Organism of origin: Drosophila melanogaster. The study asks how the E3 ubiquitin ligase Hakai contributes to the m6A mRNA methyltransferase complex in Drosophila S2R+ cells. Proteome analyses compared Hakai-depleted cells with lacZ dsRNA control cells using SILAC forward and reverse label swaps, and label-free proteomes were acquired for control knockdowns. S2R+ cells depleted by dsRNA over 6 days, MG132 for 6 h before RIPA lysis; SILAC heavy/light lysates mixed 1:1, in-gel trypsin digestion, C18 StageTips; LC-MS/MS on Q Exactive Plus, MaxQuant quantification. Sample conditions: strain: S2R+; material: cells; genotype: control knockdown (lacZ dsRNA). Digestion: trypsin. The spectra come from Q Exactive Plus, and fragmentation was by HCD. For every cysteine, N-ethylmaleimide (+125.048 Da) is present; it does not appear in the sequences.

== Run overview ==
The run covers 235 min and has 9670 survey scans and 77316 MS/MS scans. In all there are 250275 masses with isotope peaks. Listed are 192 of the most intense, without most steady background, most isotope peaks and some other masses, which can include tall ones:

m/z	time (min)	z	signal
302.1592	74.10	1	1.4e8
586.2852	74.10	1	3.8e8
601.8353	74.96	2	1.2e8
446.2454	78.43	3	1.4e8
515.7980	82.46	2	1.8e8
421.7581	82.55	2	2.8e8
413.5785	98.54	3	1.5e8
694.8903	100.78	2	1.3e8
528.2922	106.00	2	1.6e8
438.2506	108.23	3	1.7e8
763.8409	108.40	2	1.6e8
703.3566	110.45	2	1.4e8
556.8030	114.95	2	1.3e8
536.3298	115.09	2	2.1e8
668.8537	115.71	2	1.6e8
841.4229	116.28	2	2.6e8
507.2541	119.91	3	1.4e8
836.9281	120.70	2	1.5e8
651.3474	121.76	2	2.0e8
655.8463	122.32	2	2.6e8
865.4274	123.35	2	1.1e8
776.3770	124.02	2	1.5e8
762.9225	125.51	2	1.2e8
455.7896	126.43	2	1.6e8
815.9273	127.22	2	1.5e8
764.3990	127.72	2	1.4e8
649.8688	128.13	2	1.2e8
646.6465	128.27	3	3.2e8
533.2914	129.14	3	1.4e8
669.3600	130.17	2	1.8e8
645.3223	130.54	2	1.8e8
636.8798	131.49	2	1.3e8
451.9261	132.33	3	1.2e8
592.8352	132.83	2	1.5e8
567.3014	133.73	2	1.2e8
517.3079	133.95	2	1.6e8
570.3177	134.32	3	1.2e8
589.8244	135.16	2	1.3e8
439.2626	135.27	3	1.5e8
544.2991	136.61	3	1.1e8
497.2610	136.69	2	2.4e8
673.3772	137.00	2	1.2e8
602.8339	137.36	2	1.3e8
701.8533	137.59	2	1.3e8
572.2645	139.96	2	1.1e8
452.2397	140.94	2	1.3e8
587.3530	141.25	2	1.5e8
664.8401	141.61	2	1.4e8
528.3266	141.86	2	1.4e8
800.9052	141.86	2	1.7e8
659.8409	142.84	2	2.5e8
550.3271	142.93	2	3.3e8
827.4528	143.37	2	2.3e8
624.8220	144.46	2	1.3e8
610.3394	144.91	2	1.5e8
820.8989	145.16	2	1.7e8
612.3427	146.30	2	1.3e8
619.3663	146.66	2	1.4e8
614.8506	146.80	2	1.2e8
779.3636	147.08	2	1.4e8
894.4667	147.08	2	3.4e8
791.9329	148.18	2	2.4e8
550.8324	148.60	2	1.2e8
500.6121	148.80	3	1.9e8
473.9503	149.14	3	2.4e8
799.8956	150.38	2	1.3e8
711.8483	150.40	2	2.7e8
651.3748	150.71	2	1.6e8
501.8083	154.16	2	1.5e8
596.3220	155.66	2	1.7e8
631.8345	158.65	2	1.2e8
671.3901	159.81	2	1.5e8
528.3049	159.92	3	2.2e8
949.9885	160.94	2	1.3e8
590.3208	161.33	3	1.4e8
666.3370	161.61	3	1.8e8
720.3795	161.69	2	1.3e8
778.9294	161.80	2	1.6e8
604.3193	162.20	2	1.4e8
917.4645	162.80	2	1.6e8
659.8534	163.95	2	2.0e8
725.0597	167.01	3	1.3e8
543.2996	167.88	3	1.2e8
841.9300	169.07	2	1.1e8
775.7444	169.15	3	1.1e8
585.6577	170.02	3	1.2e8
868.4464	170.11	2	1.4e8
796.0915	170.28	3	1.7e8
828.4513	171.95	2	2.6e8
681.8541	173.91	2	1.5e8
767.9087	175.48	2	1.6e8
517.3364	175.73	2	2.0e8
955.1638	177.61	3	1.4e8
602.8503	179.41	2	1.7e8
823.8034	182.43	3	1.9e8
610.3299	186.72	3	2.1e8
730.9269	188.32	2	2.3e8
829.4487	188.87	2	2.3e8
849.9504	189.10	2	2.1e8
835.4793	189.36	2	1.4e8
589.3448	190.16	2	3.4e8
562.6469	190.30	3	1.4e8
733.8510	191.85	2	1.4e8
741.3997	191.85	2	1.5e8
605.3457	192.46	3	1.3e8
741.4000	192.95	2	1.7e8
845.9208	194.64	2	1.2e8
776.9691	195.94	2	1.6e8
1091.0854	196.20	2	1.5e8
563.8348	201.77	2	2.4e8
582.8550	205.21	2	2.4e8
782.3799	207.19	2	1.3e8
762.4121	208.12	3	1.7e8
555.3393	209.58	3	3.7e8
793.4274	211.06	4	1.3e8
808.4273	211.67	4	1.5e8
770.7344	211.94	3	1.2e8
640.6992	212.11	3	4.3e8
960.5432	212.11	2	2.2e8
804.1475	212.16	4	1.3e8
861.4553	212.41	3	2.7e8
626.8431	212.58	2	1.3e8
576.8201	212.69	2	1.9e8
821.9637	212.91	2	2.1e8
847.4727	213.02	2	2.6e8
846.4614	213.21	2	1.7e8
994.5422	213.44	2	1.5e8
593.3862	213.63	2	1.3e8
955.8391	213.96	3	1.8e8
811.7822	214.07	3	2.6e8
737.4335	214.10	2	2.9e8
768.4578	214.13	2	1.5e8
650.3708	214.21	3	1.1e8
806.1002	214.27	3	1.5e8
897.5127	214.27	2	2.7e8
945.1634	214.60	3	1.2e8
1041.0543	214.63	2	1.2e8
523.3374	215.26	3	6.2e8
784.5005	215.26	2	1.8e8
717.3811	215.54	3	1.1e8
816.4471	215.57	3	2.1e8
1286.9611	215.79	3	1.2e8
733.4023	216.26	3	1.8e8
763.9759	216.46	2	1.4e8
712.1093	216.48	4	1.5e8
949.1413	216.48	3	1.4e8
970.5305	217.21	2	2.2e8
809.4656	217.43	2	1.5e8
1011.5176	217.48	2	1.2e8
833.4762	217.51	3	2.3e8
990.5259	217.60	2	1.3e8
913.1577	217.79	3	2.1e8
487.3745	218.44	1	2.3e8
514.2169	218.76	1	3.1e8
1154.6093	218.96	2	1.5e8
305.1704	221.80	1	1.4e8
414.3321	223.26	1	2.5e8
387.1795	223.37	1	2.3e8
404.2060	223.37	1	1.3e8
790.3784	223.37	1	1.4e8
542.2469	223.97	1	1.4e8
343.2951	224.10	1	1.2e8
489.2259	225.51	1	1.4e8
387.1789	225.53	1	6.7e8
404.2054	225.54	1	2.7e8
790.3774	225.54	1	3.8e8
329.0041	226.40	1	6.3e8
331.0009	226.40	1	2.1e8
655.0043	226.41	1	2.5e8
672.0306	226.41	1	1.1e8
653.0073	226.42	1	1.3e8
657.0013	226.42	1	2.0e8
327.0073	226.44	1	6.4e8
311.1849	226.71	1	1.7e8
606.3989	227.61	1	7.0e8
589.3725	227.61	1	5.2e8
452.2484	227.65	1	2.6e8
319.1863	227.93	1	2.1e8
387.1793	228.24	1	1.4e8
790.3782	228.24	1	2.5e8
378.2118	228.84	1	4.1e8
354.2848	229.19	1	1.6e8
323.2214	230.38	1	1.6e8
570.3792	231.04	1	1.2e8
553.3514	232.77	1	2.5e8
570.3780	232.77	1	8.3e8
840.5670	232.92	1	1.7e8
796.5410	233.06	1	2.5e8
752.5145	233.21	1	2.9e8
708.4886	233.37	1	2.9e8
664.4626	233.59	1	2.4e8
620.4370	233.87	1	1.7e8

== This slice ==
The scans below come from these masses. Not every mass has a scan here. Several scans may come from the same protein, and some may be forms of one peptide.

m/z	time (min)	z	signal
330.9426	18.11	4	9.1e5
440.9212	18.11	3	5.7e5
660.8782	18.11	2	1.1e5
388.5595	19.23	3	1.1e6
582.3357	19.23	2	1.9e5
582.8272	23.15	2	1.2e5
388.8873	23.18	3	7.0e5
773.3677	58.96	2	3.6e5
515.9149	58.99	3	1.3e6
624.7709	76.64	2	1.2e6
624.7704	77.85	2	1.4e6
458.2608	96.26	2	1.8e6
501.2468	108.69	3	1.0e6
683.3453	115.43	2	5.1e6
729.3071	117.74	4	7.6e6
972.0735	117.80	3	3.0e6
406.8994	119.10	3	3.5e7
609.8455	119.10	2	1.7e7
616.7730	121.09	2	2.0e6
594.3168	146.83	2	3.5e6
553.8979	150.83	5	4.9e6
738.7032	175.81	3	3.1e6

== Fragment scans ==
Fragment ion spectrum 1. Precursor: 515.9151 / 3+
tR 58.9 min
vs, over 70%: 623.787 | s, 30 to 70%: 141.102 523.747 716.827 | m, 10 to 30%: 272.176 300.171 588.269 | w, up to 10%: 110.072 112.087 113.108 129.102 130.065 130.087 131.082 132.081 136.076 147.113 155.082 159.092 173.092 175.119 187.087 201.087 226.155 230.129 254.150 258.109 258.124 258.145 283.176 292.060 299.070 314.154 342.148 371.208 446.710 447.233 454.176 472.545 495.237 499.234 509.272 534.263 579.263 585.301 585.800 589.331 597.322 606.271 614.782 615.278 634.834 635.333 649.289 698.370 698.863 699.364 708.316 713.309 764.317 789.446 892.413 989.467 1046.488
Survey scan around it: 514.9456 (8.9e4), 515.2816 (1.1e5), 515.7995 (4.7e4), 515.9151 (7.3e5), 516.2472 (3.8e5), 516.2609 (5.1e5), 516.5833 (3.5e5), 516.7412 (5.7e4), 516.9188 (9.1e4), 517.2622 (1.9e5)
Candidates, best first:
#1 LWAEGPKDDSNSAR, probability 0.99
Protein: Serrate RNA effector molecule homolog (Ars2, Q9V9K7)
Peak assignments: 175.12 [y1+], 447.23 [y4+], 534.26 [y5+], 649.29 [y6+], 764.32 [y7+], 892.41 [y8+], 446.71 [y8++], 989.47 [y9+], 495.24 [y9++], 1046.49 [y10+], 523.75 [y10++], 588.27 [y11++], 623.79 [y12++], 716.83 [y13++], 300.17 [b2+], 371.21 [b3+], 579.26 [y11-H2O++], 614.78 [y12-H2O++], 615.28 [y12-NH3++], 708.32 [y13-NH3++], 272.18 [a2+], 155.08 [internal GP], 173.09 [internal AE-CO], 201.09 [internal AE], 226.16 [internal PK], 230.13 [internal WA-CO], 258.11 [internal AEG], 258.12 [internal WA], 283.18 [internal GPK], 112.09 [imm R-NH3], 159.09 [imm W]

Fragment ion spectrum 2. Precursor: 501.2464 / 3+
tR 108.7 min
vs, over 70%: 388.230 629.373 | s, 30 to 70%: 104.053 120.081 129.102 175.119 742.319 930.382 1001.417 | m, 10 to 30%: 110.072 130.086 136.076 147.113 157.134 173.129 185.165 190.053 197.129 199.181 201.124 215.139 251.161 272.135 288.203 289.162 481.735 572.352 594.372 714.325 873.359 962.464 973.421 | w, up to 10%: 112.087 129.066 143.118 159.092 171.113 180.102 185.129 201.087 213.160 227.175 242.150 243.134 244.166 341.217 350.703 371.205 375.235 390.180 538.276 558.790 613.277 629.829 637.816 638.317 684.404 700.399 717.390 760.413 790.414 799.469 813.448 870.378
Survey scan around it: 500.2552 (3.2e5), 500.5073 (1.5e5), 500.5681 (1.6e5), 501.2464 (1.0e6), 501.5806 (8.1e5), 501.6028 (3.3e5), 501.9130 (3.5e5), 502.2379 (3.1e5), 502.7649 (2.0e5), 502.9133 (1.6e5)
Candidates, best first:
#1 LRDCEMGAIVNR, probability 0.99
Protein: Serrate RNA effector molecule homolog (Ars2, Q9V9K7)
Peak assignments: 175.12 [y1+], 289.16 [y2+], 388.23 [y3+], 251.16 [y4++], 572.35 [y5+], 629.37 [y6+], 760.41 [y7+], 613.28 [b4+], 742.32 [b5+], 873.36 [b6+], 930.38 [b7+], 1001.42 [b8+], 272.14 [y2-NH3+], 371.21 [y3-NH3+], 714.33 [a5+], 973.42 [a8+], 129.07 [internal GA], 157.13 [internal AI-CO], 185.13 [internal AI], 185.17 [internal IV-CO], 213.16 [internal IV], 242.15 [internal GAI], 341.22 [internal GAIV], 104.05 [imm M], 112.09 [imm R-NH3]

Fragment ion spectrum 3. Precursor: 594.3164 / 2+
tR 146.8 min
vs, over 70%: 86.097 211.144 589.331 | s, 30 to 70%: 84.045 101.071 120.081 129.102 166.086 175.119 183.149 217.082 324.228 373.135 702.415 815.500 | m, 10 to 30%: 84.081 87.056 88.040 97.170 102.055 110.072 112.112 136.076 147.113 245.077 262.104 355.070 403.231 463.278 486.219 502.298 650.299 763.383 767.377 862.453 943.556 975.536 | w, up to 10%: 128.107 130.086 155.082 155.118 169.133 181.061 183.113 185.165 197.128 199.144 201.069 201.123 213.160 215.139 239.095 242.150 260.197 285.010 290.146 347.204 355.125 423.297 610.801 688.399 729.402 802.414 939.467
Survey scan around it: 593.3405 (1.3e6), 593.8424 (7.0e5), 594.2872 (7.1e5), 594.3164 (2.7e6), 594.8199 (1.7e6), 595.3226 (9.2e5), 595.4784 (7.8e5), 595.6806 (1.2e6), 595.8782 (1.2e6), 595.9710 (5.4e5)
Candidates, best first:
#1 DEQLISVLDR, probability 0.99
Protein: Serrate RNA effector molecule homolog (Ars2, Q9V9K7)
Peak assignments: 175.12 [y1+], 290.15 [y2+], 403.23 [y3+], 502.30 [y4+], 589.33 [y5+], 702.42 [y6+], 815.50 [y7+], 943.56 [y8+], 245.08 [b2+], 373.14 [b3+], 486.22 [b4+], 463.28 [y8-H2O++], 355.13 [b3-H2O+], 88.04 [a1+], 217.08 [a2+], 183.11 [internal IS-H2O], 185.17 [internal VL-CO], 201.12 [internal IS], 213.16 [internal VL], 242.15 [internal QL], 84.05 [imm E-H2O], 86.10 [imm L/I], 101.07 [imm Q], 102.06 [imm E]

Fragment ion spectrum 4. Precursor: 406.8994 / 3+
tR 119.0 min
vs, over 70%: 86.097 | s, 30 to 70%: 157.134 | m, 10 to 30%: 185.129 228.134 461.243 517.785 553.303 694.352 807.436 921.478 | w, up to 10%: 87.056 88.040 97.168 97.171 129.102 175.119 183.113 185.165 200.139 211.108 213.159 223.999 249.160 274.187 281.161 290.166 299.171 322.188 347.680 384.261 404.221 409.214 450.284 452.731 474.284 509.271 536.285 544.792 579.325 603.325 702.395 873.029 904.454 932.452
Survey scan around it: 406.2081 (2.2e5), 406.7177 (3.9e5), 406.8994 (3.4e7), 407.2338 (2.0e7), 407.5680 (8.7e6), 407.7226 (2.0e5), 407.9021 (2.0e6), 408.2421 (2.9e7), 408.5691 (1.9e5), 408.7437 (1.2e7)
Candidates, best first:
#1 IALNLDEKFR, probability 0.99
Protein: Serrate RNA effector molecule homolog (Ars2, Q9V9K7)
Peak assignments: 175.12 [y1+], 322.19 [y2+], 450.28 [y3+], 579.33 [y4+], 290.17 [y4++], 694.35 [y5+], 347.68 [y5++], 807.44 [y6+], 404.22 [y6++], 921.48 [y7+], 461.24 [y7++], 517.79 [y8++], 553.30 [y9++], 185.13 [b2+], 281.16 [y4-H2O++], 904.45 [y7-NH3+], 452.73 [y7-NH3++], 509.27 [y8-NH3++], 544.79 [y9-NH3++], 157.13 [a2+], 200.14 [internal LN-CO], 228.13 [internal LN], 299.17 [internal ALN], 86.10 [imm L/I], 87.06 [imm N], 88.04 [imm D]

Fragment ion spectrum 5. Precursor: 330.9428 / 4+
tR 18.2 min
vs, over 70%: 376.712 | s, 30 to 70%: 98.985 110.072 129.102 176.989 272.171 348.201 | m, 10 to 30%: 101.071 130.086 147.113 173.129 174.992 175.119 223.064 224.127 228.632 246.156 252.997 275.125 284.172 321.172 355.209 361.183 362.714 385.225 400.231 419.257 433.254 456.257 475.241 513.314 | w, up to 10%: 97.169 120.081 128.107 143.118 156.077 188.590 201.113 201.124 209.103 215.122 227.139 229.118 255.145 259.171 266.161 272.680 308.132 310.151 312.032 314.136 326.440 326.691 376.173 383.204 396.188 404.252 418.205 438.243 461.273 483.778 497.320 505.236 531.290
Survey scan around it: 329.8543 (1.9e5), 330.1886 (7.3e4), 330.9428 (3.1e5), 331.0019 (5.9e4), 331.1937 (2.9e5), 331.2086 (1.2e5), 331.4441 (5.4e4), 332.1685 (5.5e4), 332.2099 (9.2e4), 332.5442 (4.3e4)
Candidates, best first:
#1 RVRPAN[Deamidated]GITAHK, probability 0.95
Protein: Serrate RNA effector molecule homolog (Ars2, Q9V9K7)
Peak assignments: 147.11 [y1+], 284.17 [y2+], 355.21 [y3+], 456.26 [y4+], 228.63 [y4++], 348.20 [b6++], 376.71 [b7++], 433.25 [b8++], 483.78 [b9++], 129.10 [y1-H2O+], 130.09 [y1-NH3+], 266.16 [y2-H2O+], 438.24 [y4-H2O+], 326.44 [p-H2O++++], 310.15 [internal TAH], 110.07 [imm H], 326.69 [p-H2O++++ M+1]

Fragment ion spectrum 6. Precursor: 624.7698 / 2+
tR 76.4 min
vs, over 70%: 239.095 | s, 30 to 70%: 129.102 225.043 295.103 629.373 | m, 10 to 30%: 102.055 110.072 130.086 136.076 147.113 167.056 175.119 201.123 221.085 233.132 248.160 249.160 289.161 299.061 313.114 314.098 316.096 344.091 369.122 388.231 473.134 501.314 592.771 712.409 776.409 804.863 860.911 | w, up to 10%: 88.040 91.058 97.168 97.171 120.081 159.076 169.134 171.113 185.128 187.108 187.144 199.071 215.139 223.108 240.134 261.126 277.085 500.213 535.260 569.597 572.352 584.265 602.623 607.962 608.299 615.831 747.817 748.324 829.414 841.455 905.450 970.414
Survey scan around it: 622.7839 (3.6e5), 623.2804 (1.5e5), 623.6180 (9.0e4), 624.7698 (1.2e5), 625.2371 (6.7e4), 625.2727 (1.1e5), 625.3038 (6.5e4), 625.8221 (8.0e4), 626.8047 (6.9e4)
Against scan 2, the neutral mass is about 253.19 Da lighter. Recurring here: scan 2's y1+, y2+, y3+, y5+ and y6+.
Candidates, best first:
#1 DCEM[Oxidation]GAIVNR, probability 0.99
Protein: Serrate RNA effector molecule homolog (Ars2, Q9V9K7)
Peak assignments: 175.12 [y1+], 289.16 [y2+], 388.23 [y3+], 501.31 [y4+], 572.35 [y5+], 629.37 [y6+], 776.41 [y7+], 905.45 [y8+], 344.09 [b2+], 473.13 [b3+], 712.41 [y7-CH4SO+], 841.46 [y8-CH4SO+], 88.04 [a1+], 316.10 [a2+], 592.77 [p-CH4SO++], 102.06 [imm E]

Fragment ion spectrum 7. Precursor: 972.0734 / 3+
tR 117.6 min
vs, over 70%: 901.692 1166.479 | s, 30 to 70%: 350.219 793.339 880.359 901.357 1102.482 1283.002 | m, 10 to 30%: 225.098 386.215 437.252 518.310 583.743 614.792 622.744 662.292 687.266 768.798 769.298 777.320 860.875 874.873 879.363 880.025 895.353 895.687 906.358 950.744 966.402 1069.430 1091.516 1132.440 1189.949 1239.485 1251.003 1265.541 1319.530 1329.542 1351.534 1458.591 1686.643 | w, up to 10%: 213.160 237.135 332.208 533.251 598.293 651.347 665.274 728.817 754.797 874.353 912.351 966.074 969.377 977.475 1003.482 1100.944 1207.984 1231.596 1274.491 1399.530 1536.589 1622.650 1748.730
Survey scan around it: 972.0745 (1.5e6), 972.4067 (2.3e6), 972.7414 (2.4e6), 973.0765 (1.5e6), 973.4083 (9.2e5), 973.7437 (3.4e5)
Candidates, best first:
#1 IVHSVDYYNHCEYPYEDEM[Oxidation]PNR, probability 0.99
Protein: Serrate RNA effector molecule homolog (Ars2, Q9V9K7)
Peak assignments: 386.22 [y3+], 533.25 [y4+], 662.29 [y5+], 777.32 [y6+], 906.36 [y7+], 1069.43 [y8+], 1166.48 [y9+], 583.74 [y9++], 1329.54 [y10+], 665.27 [y10++], 1458.59 [y11+], 1686.64 [y12+], 912.35 [y13++], 969.38 [y14++], 1132.44 [y16++], 1189.95 [y17++], 1239.49 [y18++], 1283.00 [y19++], 1351.53 [y20++], 901.36 [y20+++], 213.16 [b2+], 350.22 [b3+], 437.25 [b4+], 651.35 [b6+], 977.48 [b8+], 1091.52 [b9+], 614.79 [b10++], 728.82 [b11++], 793.34 [b12++], 1748.73 [b13+], 874.87 [b13++], 598.29 [y5-CH4SO+], 1102.48 [y9-CH4SO+], 1265.54 [y10-CH4SO+], 1622.65 [y12-CH4SO+], 880.36 [y13-CH4SO++], 1251.00 [y19-CH4SO++], 1274.49 [y19-NH3++], 1319.53 [y20-CH4SO++], 332.21 [b3-H2O+], 518.31 [b5-H2O+], 950.74 [p-CH4SO+++], 966.07 [p-H2O+++], 966.40 [p-NH3+++], 225.10 [internal HS], 237.14 [internal VH], 901.69 [y20+++ M+1]

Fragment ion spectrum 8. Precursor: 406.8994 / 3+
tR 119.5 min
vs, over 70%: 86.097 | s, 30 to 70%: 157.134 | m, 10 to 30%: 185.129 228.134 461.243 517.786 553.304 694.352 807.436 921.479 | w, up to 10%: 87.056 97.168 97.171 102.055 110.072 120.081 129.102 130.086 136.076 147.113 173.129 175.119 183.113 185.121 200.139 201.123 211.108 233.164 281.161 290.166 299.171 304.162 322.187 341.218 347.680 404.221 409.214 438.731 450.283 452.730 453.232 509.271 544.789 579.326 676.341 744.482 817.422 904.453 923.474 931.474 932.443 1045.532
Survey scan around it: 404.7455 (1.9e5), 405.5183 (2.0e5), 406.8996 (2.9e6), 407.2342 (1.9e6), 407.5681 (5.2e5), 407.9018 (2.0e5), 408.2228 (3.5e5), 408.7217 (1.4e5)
Same precursor as scan 4 and at about the same time. Recurring here: scan 4's y5+, y5++, y6+, y6++, y7+, y7++, y8++ and y9++.
Candidates, best first:
#1 IALNLDEKFR, probability 0.99
Protein: Serrate RNA effector molecule homolog (Ars2, Q9V9K7)
Peak assignments: 175.12 [y1+], 322.19 [y2+], 450.28 [y3+], 579.33 [y4+], 290.17 [y4++], 694.35 [y5+], 347.68 [y5++], 807.44 [y6+], 404.22 [y6++], 921.48 [y7+], 461.24 [y7++], 517.79 [y8++], 553.30 [y9++], 185.13 [b2+], 281.16 [y4-H2O++], 676.34 [y5-H2O+], 904.45 [y7-NH3+], 452.73 [y7-NH3++], 509.27 [y8-NH3++], 544.79 [y9-NH3++], 157.13 [a2+], 200.14 [internal LN-CO], 228.13 [internal LN], 299.17 [internal ALN], 341.22 [internal LNL], 86.10 [imm L/I], 87.06 [imm N], 102.06 [imm E], 120.08 [imm F], 453.23 [y7-NH3++ M+1]

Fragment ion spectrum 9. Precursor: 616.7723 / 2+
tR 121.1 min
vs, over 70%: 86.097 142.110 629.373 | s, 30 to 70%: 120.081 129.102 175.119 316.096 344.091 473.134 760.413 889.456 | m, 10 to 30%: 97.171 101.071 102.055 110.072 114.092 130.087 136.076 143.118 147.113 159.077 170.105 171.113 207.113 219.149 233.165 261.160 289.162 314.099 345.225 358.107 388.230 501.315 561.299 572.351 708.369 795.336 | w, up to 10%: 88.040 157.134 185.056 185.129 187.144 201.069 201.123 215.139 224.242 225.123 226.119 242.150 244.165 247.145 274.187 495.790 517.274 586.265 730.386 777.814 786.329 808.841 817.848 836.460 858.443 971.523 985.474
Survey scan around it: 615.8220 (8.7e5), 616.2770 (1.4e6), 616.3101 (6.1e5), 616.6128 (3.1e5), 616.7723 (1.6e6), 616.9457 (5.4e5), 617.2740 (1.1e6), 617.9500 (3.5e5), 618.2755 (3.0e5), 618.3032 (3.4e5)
Relative to scan 6, the neutral mass is about 16.00 Da lighter. Shared peaks include that scan's b2+, b3+, y1+, y2+, y3+, y4+, y5+ and y6+. Moved by the same mass: that scan's y7+ to 760.41, y8+ to 889.46.
Candidates, best first:
#1 DCEMGAIVNR, probability 0.99
Protein: Serrate RNA effector molecule homolog (Ars2, Q9V9K7)
Peak assignments: 175.12 [y1+], 289.16 [y2+], 388.23 [y3+], 501.32 [y4+], 572.35 [y5+], 629.37 [y6+], 760.41 [y7+], 889.46 [y8+], 344.09 [b2+], 473.13 [b3+], 88.04 [a1+], 316.10 [a2+], 157.13 [internal AI-CO], 185.13 [internal AI], 242.15 [internal GAI], 358.11 [internal CE], 86.10 [imm L/I], 102.06 [imm E]

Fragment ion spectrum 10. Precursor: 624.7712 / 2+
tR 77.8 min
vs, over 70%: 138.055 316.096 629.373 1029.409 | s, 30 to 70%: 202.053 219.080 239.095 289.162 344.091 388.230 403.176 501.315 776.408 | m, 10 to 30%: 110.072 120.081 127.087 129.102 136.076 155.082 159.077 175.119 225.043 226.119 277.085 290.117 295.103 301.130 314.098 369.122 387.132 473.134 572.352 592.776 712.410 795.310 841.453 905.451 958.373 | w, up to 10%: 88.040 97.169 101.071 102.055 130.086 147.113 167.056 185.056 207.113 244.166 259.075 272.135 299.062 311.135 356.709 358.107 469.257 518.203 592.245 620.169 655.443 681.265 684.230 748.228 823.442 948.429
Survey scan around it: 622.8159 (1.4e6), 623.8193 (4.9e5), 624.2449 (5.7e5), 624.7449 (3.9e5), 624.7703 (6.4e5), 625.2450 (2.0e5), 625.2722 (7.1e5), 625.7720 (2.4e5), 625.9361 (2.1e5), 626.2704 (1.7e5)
Same precursor as scan 6. Shared peaks include scan 6's y1+, y2+, y3+, y4+, y5+, y6+, y7+ and y8+.
Candidates, best first:
#1 DCEM[Oxidation]GAIVNR, probability 0.99
Protein: Serrate RNA effector molecule homolog (Ars2, Q9V9K7)
Peak assignments: 175.12 [y1+], 289.16 [y2+], 388.23 [y3+], 501.32 [y4+], 572.35 [y5+], 629.37 [y6+], 776.41 [y7+], 905.45 [y8+], 344.09 [b2+], 473.13 [b3+], 620.17 [b4+], 748.23 [b6+], 272.14 [y2-NH3+], 712.41 [y7-CH4SO+], 841.45 [y8-CH4SO+], 684.23 [b6-CH4SO+], 88.04 [a1+], 316.10 [a2+], 592.78 [p-CH4SO++], 102.06 [imm E]
Further peaks fit a co-eluting peptide: AM[Oxidation]AYNYDCR, charge 2, m/z 624.25; its peaks: 219.08 [b2+], 290.12 [b3+], 403.18 [y2+], 518.20 [y3+], 681.27 [y4+], 795.31 [y5+], 958.37 [y6+], 1029.41 [y7+]

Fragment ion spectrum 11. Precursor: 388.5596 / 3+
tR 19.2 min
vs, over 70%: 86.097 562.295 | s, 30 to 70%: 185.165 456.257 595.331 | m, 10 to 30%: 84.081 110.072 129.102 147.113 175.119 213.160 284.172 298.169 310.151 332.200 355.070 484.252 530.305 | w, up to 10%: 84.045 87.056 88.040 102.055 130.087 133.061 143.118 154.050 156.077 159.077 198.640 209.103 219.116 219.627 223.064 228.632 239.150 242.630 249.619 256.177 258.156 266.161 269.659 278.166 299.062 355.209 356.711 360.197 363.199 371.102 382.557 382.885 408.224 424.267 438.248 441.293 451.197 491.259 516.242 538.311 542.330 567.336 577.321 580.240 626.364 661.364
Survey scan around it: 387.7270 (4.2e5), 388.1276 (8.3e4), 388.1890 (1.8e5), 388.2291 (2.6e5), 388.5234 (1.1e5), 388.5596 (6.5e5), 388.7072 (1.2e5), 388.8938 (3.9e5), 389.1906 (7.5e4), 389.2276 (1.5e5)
Relative to scan 5, this peptide measures about 157.09 Da lighter. Recurring here: scan 5's y1+, y2+, y3+, y4+ and y4++. Shifted by that mass, divided by the ion's charge: that scan's b6++ to 269.66 (b5++ here), b7++ to 298.17 (b6++ here).
Candidates, best first:
#1 VRPANGITAHK, probability 0.99
Protein: Serrate RNA effector molecule homolog (Ars2, Q9V9K7)
Peak assignments: 147.11 [y1+], 284.17 [y2+], 355.21 [y3+], 456.26 [y4+], 228.63 [y4++], 626.36 [y6+], 256.18 [b2+], 424.27 [b4+], 538.31 [b5+], 269.66 [b5++], 595.33 [b6+], 298.17 [b6++], 129.10 [y1-H2O+], 130.09 [y1-NH3+], 266.16 [y2-H2O+], 438.25 [y4-H2O+], 219.63 [y4-H2O++], 239.15 [b2-NH3+], 577.32 [b6-H2O+], 567.34 [a6+], 382.56 [p-H2O+++], 382.89 [p-NH3+++], 209.10 [internal AH], 310.15 [internal TAH], 84.08 [imm K-NH3], 86.10 [imm L/I], 87.06 [imm N], 110.07 [imm H]
Further peaks fit a co-eluting peptide: LVAQTSR, charge 2, m/z 387.73; its peaks: 175.12 [y1+], 213.16 [b2+], 363.20 [y3+], 491.26 [y4+], 562.30 [y5+], 661.36 [y6+]

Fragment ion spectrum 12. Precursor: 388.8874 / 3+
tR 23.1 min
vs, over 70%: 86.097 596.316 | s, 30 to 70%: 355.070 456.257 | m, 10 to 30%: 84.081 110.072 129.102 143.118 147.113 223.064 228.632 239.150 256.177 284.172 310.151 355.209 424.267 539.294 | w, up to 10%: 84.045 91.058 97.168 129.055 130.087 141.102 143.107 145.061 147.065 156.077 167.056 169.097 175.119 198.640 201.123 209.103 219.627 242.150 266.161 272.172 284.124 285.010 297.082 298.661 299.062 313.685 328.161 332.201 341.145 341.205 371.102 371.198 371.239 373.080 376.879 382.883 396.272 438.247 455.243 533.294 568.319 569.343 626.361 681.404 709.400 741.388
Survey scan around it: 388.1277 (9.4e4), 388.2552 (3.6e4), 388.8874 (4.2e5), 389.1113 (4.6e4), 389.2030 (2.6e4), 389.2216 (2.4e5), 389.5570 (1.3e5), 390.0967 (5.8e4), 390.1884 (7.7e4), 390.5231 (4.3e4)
Relative to scan 11, the neutral mass is about 0.98 Da heavier. Recurring here: scan 11's b2+, b4+, y1+, y2+, y3+, y4+, y4++ and y6+. Shifted by that mass, divided by the ion's charge: scan 11's b5+ to 539.29, b6+ to 596.32, b6++ to 298.66.
Candidates, best first:
#1 VRPAN[Deamidated]GITAHK, probability 0.99
Protein: Serrate RNA effector molecule homolog (Ars2, Q9V9K7)
Peak assignments: 147.11 [y1+], 284.17 [y2+], 355.21 [y3+], 456.26 [y4+], 228.63 [y4++], 569.34 [y5+], 626.36 [y6+], 313.69 [y6++], 741.39 [y7+], 371.20 [y7++], 455.24 [y9++], 533.29 [y10++], 256.18 [b2+], 424.27 [b4+], 539.29 [b5+], 596.32 [b6+], 298.66 [b6++], 709.40 [b7+], 129.10 [y1-H2O+], 130.09 [y1-NH3+], 266.16 [y2-H2O+], 438.25 [y4-H2O+], 219.63 [y4-H2O++], 239.15 [b2-NH3+], 396.27 [a4+], 568.32 [a6+], 681.40 [a7+], 382.88 [p-H2O+++], 141.10 [internal PA-CO], 169.10 [internal PA], 209.10 [internal AH], 284.12 [internal PAN[Deamidated]], 310.15 [internal TAH], 341.15 [internal PAN[Deamidated]G], 84.08 [imm K-NH3], 86.10 [imm L/I], 110.07 [imm H]

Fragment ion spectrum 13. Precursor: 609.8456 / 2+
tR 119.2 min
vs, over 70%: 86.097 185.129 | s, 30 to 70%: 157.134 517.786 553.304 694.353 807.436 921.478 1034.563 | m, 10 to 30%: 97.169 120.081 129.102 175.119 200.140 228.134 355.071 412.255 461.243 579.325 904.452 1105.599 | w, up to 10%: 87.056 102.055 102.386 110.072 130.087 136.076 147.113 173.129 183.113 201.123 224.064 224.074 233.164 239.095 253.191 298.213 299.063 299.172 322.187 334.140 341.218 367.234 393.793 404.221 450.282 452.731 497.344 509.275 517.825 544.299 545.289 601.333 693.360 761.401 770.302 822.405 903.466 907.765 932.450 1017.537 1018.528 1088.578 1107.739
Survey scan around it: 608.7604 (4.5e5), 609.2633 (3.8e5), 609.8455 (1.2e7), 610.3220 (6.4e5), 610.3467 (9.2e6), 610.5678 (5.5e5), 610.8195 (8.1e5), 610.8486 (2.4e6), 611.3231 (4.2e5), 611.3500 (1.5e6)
The same neutral mass as scan 4, in a different charge state and at about the same time. The peaks in common include scan 4's y4+, y5+, y6+, y6++, y7+, y7++, y8++ and y9++.
Candidates, best first:
#1 IALNLDEKFR, probability 0.99
Protein: Serrate RNA effector molecule homolog (Ars2, Q9V9K7)
Peak assignments: 175.12 [y1+], 322.19 [y2+], 450.28 [y3+], 579.33 [y4+], 694.35 [y5+], 807.44 [y6+], 404.22 [y6++], 921.48 [y7+], 461.24 [y7++], 1034.56 [y8+], 517.79 [y8++], 1105.60 [y9+], 553.30 [y9++], 185.13 [b2+], 298.21 [b3+], 412.26 [b4+], 903.47 [y7-H2O+], 904.45 [y7-NH3+], 452.73 [y7-NH3++], 1017.54 [y8-NH3+], 509.28 [y8-NH3++], 1088.58 [y9-NH3+], 544.30 [y9-H2O++], 157.13 [a2+], 601.33 [p-NH3++], 200.14 [internal LN-CO], 228.13 [internal LN], 299.17 [internal ALN], 341.22 [internal LNL], 86.10 [imm L/I], 87.06 [imm N], 102.06 [imm E], 120.08 [imm F]

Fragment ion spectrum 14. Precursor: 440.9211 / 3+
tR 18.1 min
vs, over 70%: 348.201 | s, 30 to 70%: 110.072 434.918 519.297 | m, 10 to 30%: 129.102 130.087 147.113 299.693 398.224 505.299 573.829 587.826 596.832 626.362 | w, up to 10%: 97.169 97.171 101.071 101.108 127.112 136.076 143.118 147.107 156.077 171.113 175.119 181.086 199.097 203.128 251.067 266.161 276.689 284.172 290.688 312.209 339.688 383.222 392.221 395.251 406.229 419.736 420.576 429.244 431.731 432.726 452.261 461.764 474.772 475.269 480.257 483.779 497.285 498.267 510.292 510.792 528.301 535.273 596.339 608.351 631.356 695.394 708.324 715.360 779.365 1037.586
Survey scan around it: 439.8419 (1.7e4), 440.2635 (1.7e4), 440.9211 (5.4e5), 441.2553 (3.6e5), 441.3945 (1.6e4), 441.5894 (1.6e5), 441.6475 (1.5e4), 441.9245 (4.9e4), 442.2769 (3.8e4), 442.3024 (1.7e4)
The same neutral mass as scan 5, at another charge and at about the same time. The peaks in common include that scan's b6++, b9++, y1+ and y2+.
Candidates, best first:
#1 RVRPAN[Deamidated]GITAHK, probability 0.80
Protein: Serrate RNA effector molecule homolog (Ars2, Q9V9K7), if the peptide is right
Peak assignments: 147.11 [y1+], 284.17 [y2+], 626.36 [y6+], 290.69 [b5++], 695.39 [b6+], 348.20 [b6++], 483.78 [b9++], 1037.59 [b10+], 519.30 [b10++], 587.83 [b11++], 129.10 [y1-H2O+], 130.09 [y1-NH3+], 266.16 [y2-H2O+], 608.35 [y6-H2O+], 573.83 [y11-H2O++], 395.25 [b3-NH3+], 339.69 [b6-NH3++], 474.77 [b9-H2O++], 475.27 [b9-NH3++], 510.29 [b10-H2O++], 434.92 [p-H2O+++], 143.12 [internal GI-CO], 171.11 [internal GI], 101.11 [imm K], 110.07 [imm H]

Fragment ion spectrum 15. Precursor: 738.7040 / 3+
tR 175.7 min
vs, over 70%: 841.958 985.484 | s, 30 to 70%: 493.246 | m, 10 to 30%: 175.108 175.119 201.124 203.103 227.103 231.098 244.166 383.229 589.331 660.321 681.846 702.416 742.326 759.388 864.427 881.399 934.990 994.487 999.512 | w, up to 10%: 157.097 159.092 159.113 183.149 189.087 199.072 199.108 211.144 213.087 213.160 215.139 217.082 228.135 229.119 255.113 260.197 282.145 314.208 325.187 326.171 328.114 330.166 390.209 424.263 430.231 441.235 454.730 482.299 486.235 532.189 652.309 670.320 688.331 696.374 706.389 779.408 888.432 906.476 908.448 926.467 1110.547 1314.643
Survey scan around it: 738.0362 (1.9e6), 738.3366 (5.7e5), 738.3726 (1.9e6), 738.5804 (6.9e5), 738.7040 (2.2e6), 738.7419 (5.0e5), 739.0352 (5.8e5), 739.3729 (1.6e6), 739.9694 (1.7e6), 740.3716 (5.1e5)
Compared with scan 3, the neutral mass is about 1026.47 Da heavier. Shared peaks include scan 3's y1+, y5+ and y6+.
Candidates, best first:
#1 DTEGEPIERDEQLISVLDR, probability 0.90
Protein: Serrate RNA effector molecule homolog (Ars2, Q9V9K7)
Peak assignments: 175.12 [y1+], 589.33 [y5+], 702.42 [y6+], 841.96 [y14++], 906.48 [y15++], 934.99 [y16++], 999.51 [y17++], 217.08 [b2+], 532.19 [b5+], 742.33 [b7+], 199.07 [b2-H2O+], 328.11 [b3-H2O+], 189.09 [a2+], 314.21 [internal LIS]

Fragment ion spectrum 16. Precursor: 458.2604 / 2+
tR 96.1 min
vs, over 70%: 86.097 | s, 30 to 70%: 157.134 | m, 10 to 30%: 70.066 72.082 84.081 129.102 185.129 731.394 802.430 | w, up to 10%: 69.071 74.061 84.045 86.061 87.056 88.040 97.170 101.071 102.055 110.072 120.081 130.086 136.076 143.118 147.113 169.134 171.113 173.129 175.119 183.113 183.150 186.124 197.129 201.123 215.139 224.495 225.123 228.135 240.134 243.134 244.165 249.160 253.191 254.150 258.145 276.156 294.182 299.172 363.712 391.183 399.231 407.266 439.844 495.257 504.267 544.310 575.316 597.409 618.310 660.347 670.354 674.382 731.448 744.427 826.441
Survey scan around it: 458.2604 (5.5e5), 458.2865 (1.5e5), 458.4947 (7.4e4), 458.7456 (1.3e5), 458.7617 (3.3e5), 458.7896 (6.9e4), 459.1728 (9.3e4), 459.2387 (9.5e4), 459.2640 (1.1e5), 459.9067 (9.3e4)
Relative to scan 4, this peptide measures about 303.17 Da lighter. Recurring here: that scan's b2+. Moved by the same mass: scan 4's y3+ to 147.11 (y1+ here), y4+ to 276.16 (y2+ here), y5+ to 391.18 (y3+ here), y6+ to 504.27 (y4+ here), y7+ to 618.31 (y5+ here).
Candidates, best first:
#1 IALNLDEK, probability 0.99
Protein: Serrate RNA effector molecule homolog (Ars2, Q9V9K7)
Peak assignments: 147.11 [y1+], 276.16 [y2+], 391.18 [y3+], 504.27 [y4+], 618.31 [y5+], 731.39 [y6+], 802.43 [y7+], 185.13 [b2+], 129.10 [y1-H2O+], 130.09 [y1-NH3+], 258.15 [y2-H2O+], 157.13 [a2+], 228.14 [internal LN], 299.17 [internal ALN], 84.05 [imm E-H2O], 84.08 [imm K-NH3], 86.10 [imm L/I], 87.06 [imm N], 88.04 [imm D], 102.06 [imm E]

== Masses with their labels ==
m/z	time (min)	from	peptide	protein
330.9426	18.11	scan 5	RVRPAN[Deamidated]GITAHK	Ars2
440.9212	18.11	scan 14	RVRPAN[Deamidated]GITAHK (uncertain)	Ars2, if the peptide is right
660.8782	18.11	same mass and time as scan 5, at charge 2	RVRPAN[Deamidated]GITAHK	Ars2
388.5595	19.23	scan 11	VRPANGITAHK	Ars2
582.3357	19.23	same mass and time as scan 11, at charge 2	VRPANGITAHK	Ars2
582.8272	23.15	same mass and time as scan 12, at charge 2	VRPAN[Deamidated]GITAHK	Ars2
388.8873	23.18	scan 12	VRPAN[Deamidated]GITAHK	Ars2
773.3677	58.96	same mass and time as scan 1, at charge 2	LWAEGPKDDSNSAR	Ars2
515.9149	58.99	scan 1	LWAEGPKDDSNSAR	Ars2
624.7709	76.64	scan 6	DCEM[Oxidation]GAIVNR	Ars2
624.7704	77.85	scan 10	DCEM[Oxidation]GAIVNR	Ars2
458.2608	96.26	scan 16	IALNLDEK	Ars2
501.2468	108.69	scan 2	LRDCEMGAIVNR	Ars2
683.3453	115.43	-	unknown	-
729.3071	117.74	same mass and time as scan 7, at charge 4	IVHSVDYYNHCEYPYEDEM[Oxidation]PNR	Ars2
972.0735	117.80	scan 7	IVHSVDYYNHCEYPYEDEM[Oxidation]PNR	Ars2
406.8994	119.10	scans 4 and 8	IALNLDEKFR	Ars2
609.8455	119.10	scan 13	IALNLDEKFR	Ars2
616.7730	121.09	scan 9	DCEMGAIVNR	Ars2
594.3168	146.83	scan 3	DEQLISVLDR	Ars2
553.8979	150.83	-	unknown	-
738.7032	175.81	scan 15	DTEGEPIERDEQLISVLDR	Ars2

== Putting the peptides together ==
- Scans 1, 2, 3, 4, 5, 6, 7, 8, 9, 10, 11, 12, 13, 15 and 16: 10 peptides of Serrate RNA effector molecule homolog (Ars2, Q9V9K7). These scans cover residues 581-592, 597-608, 621-644, 693-711 and 718-739 of its 943 residues. Scan 14 may belong here too.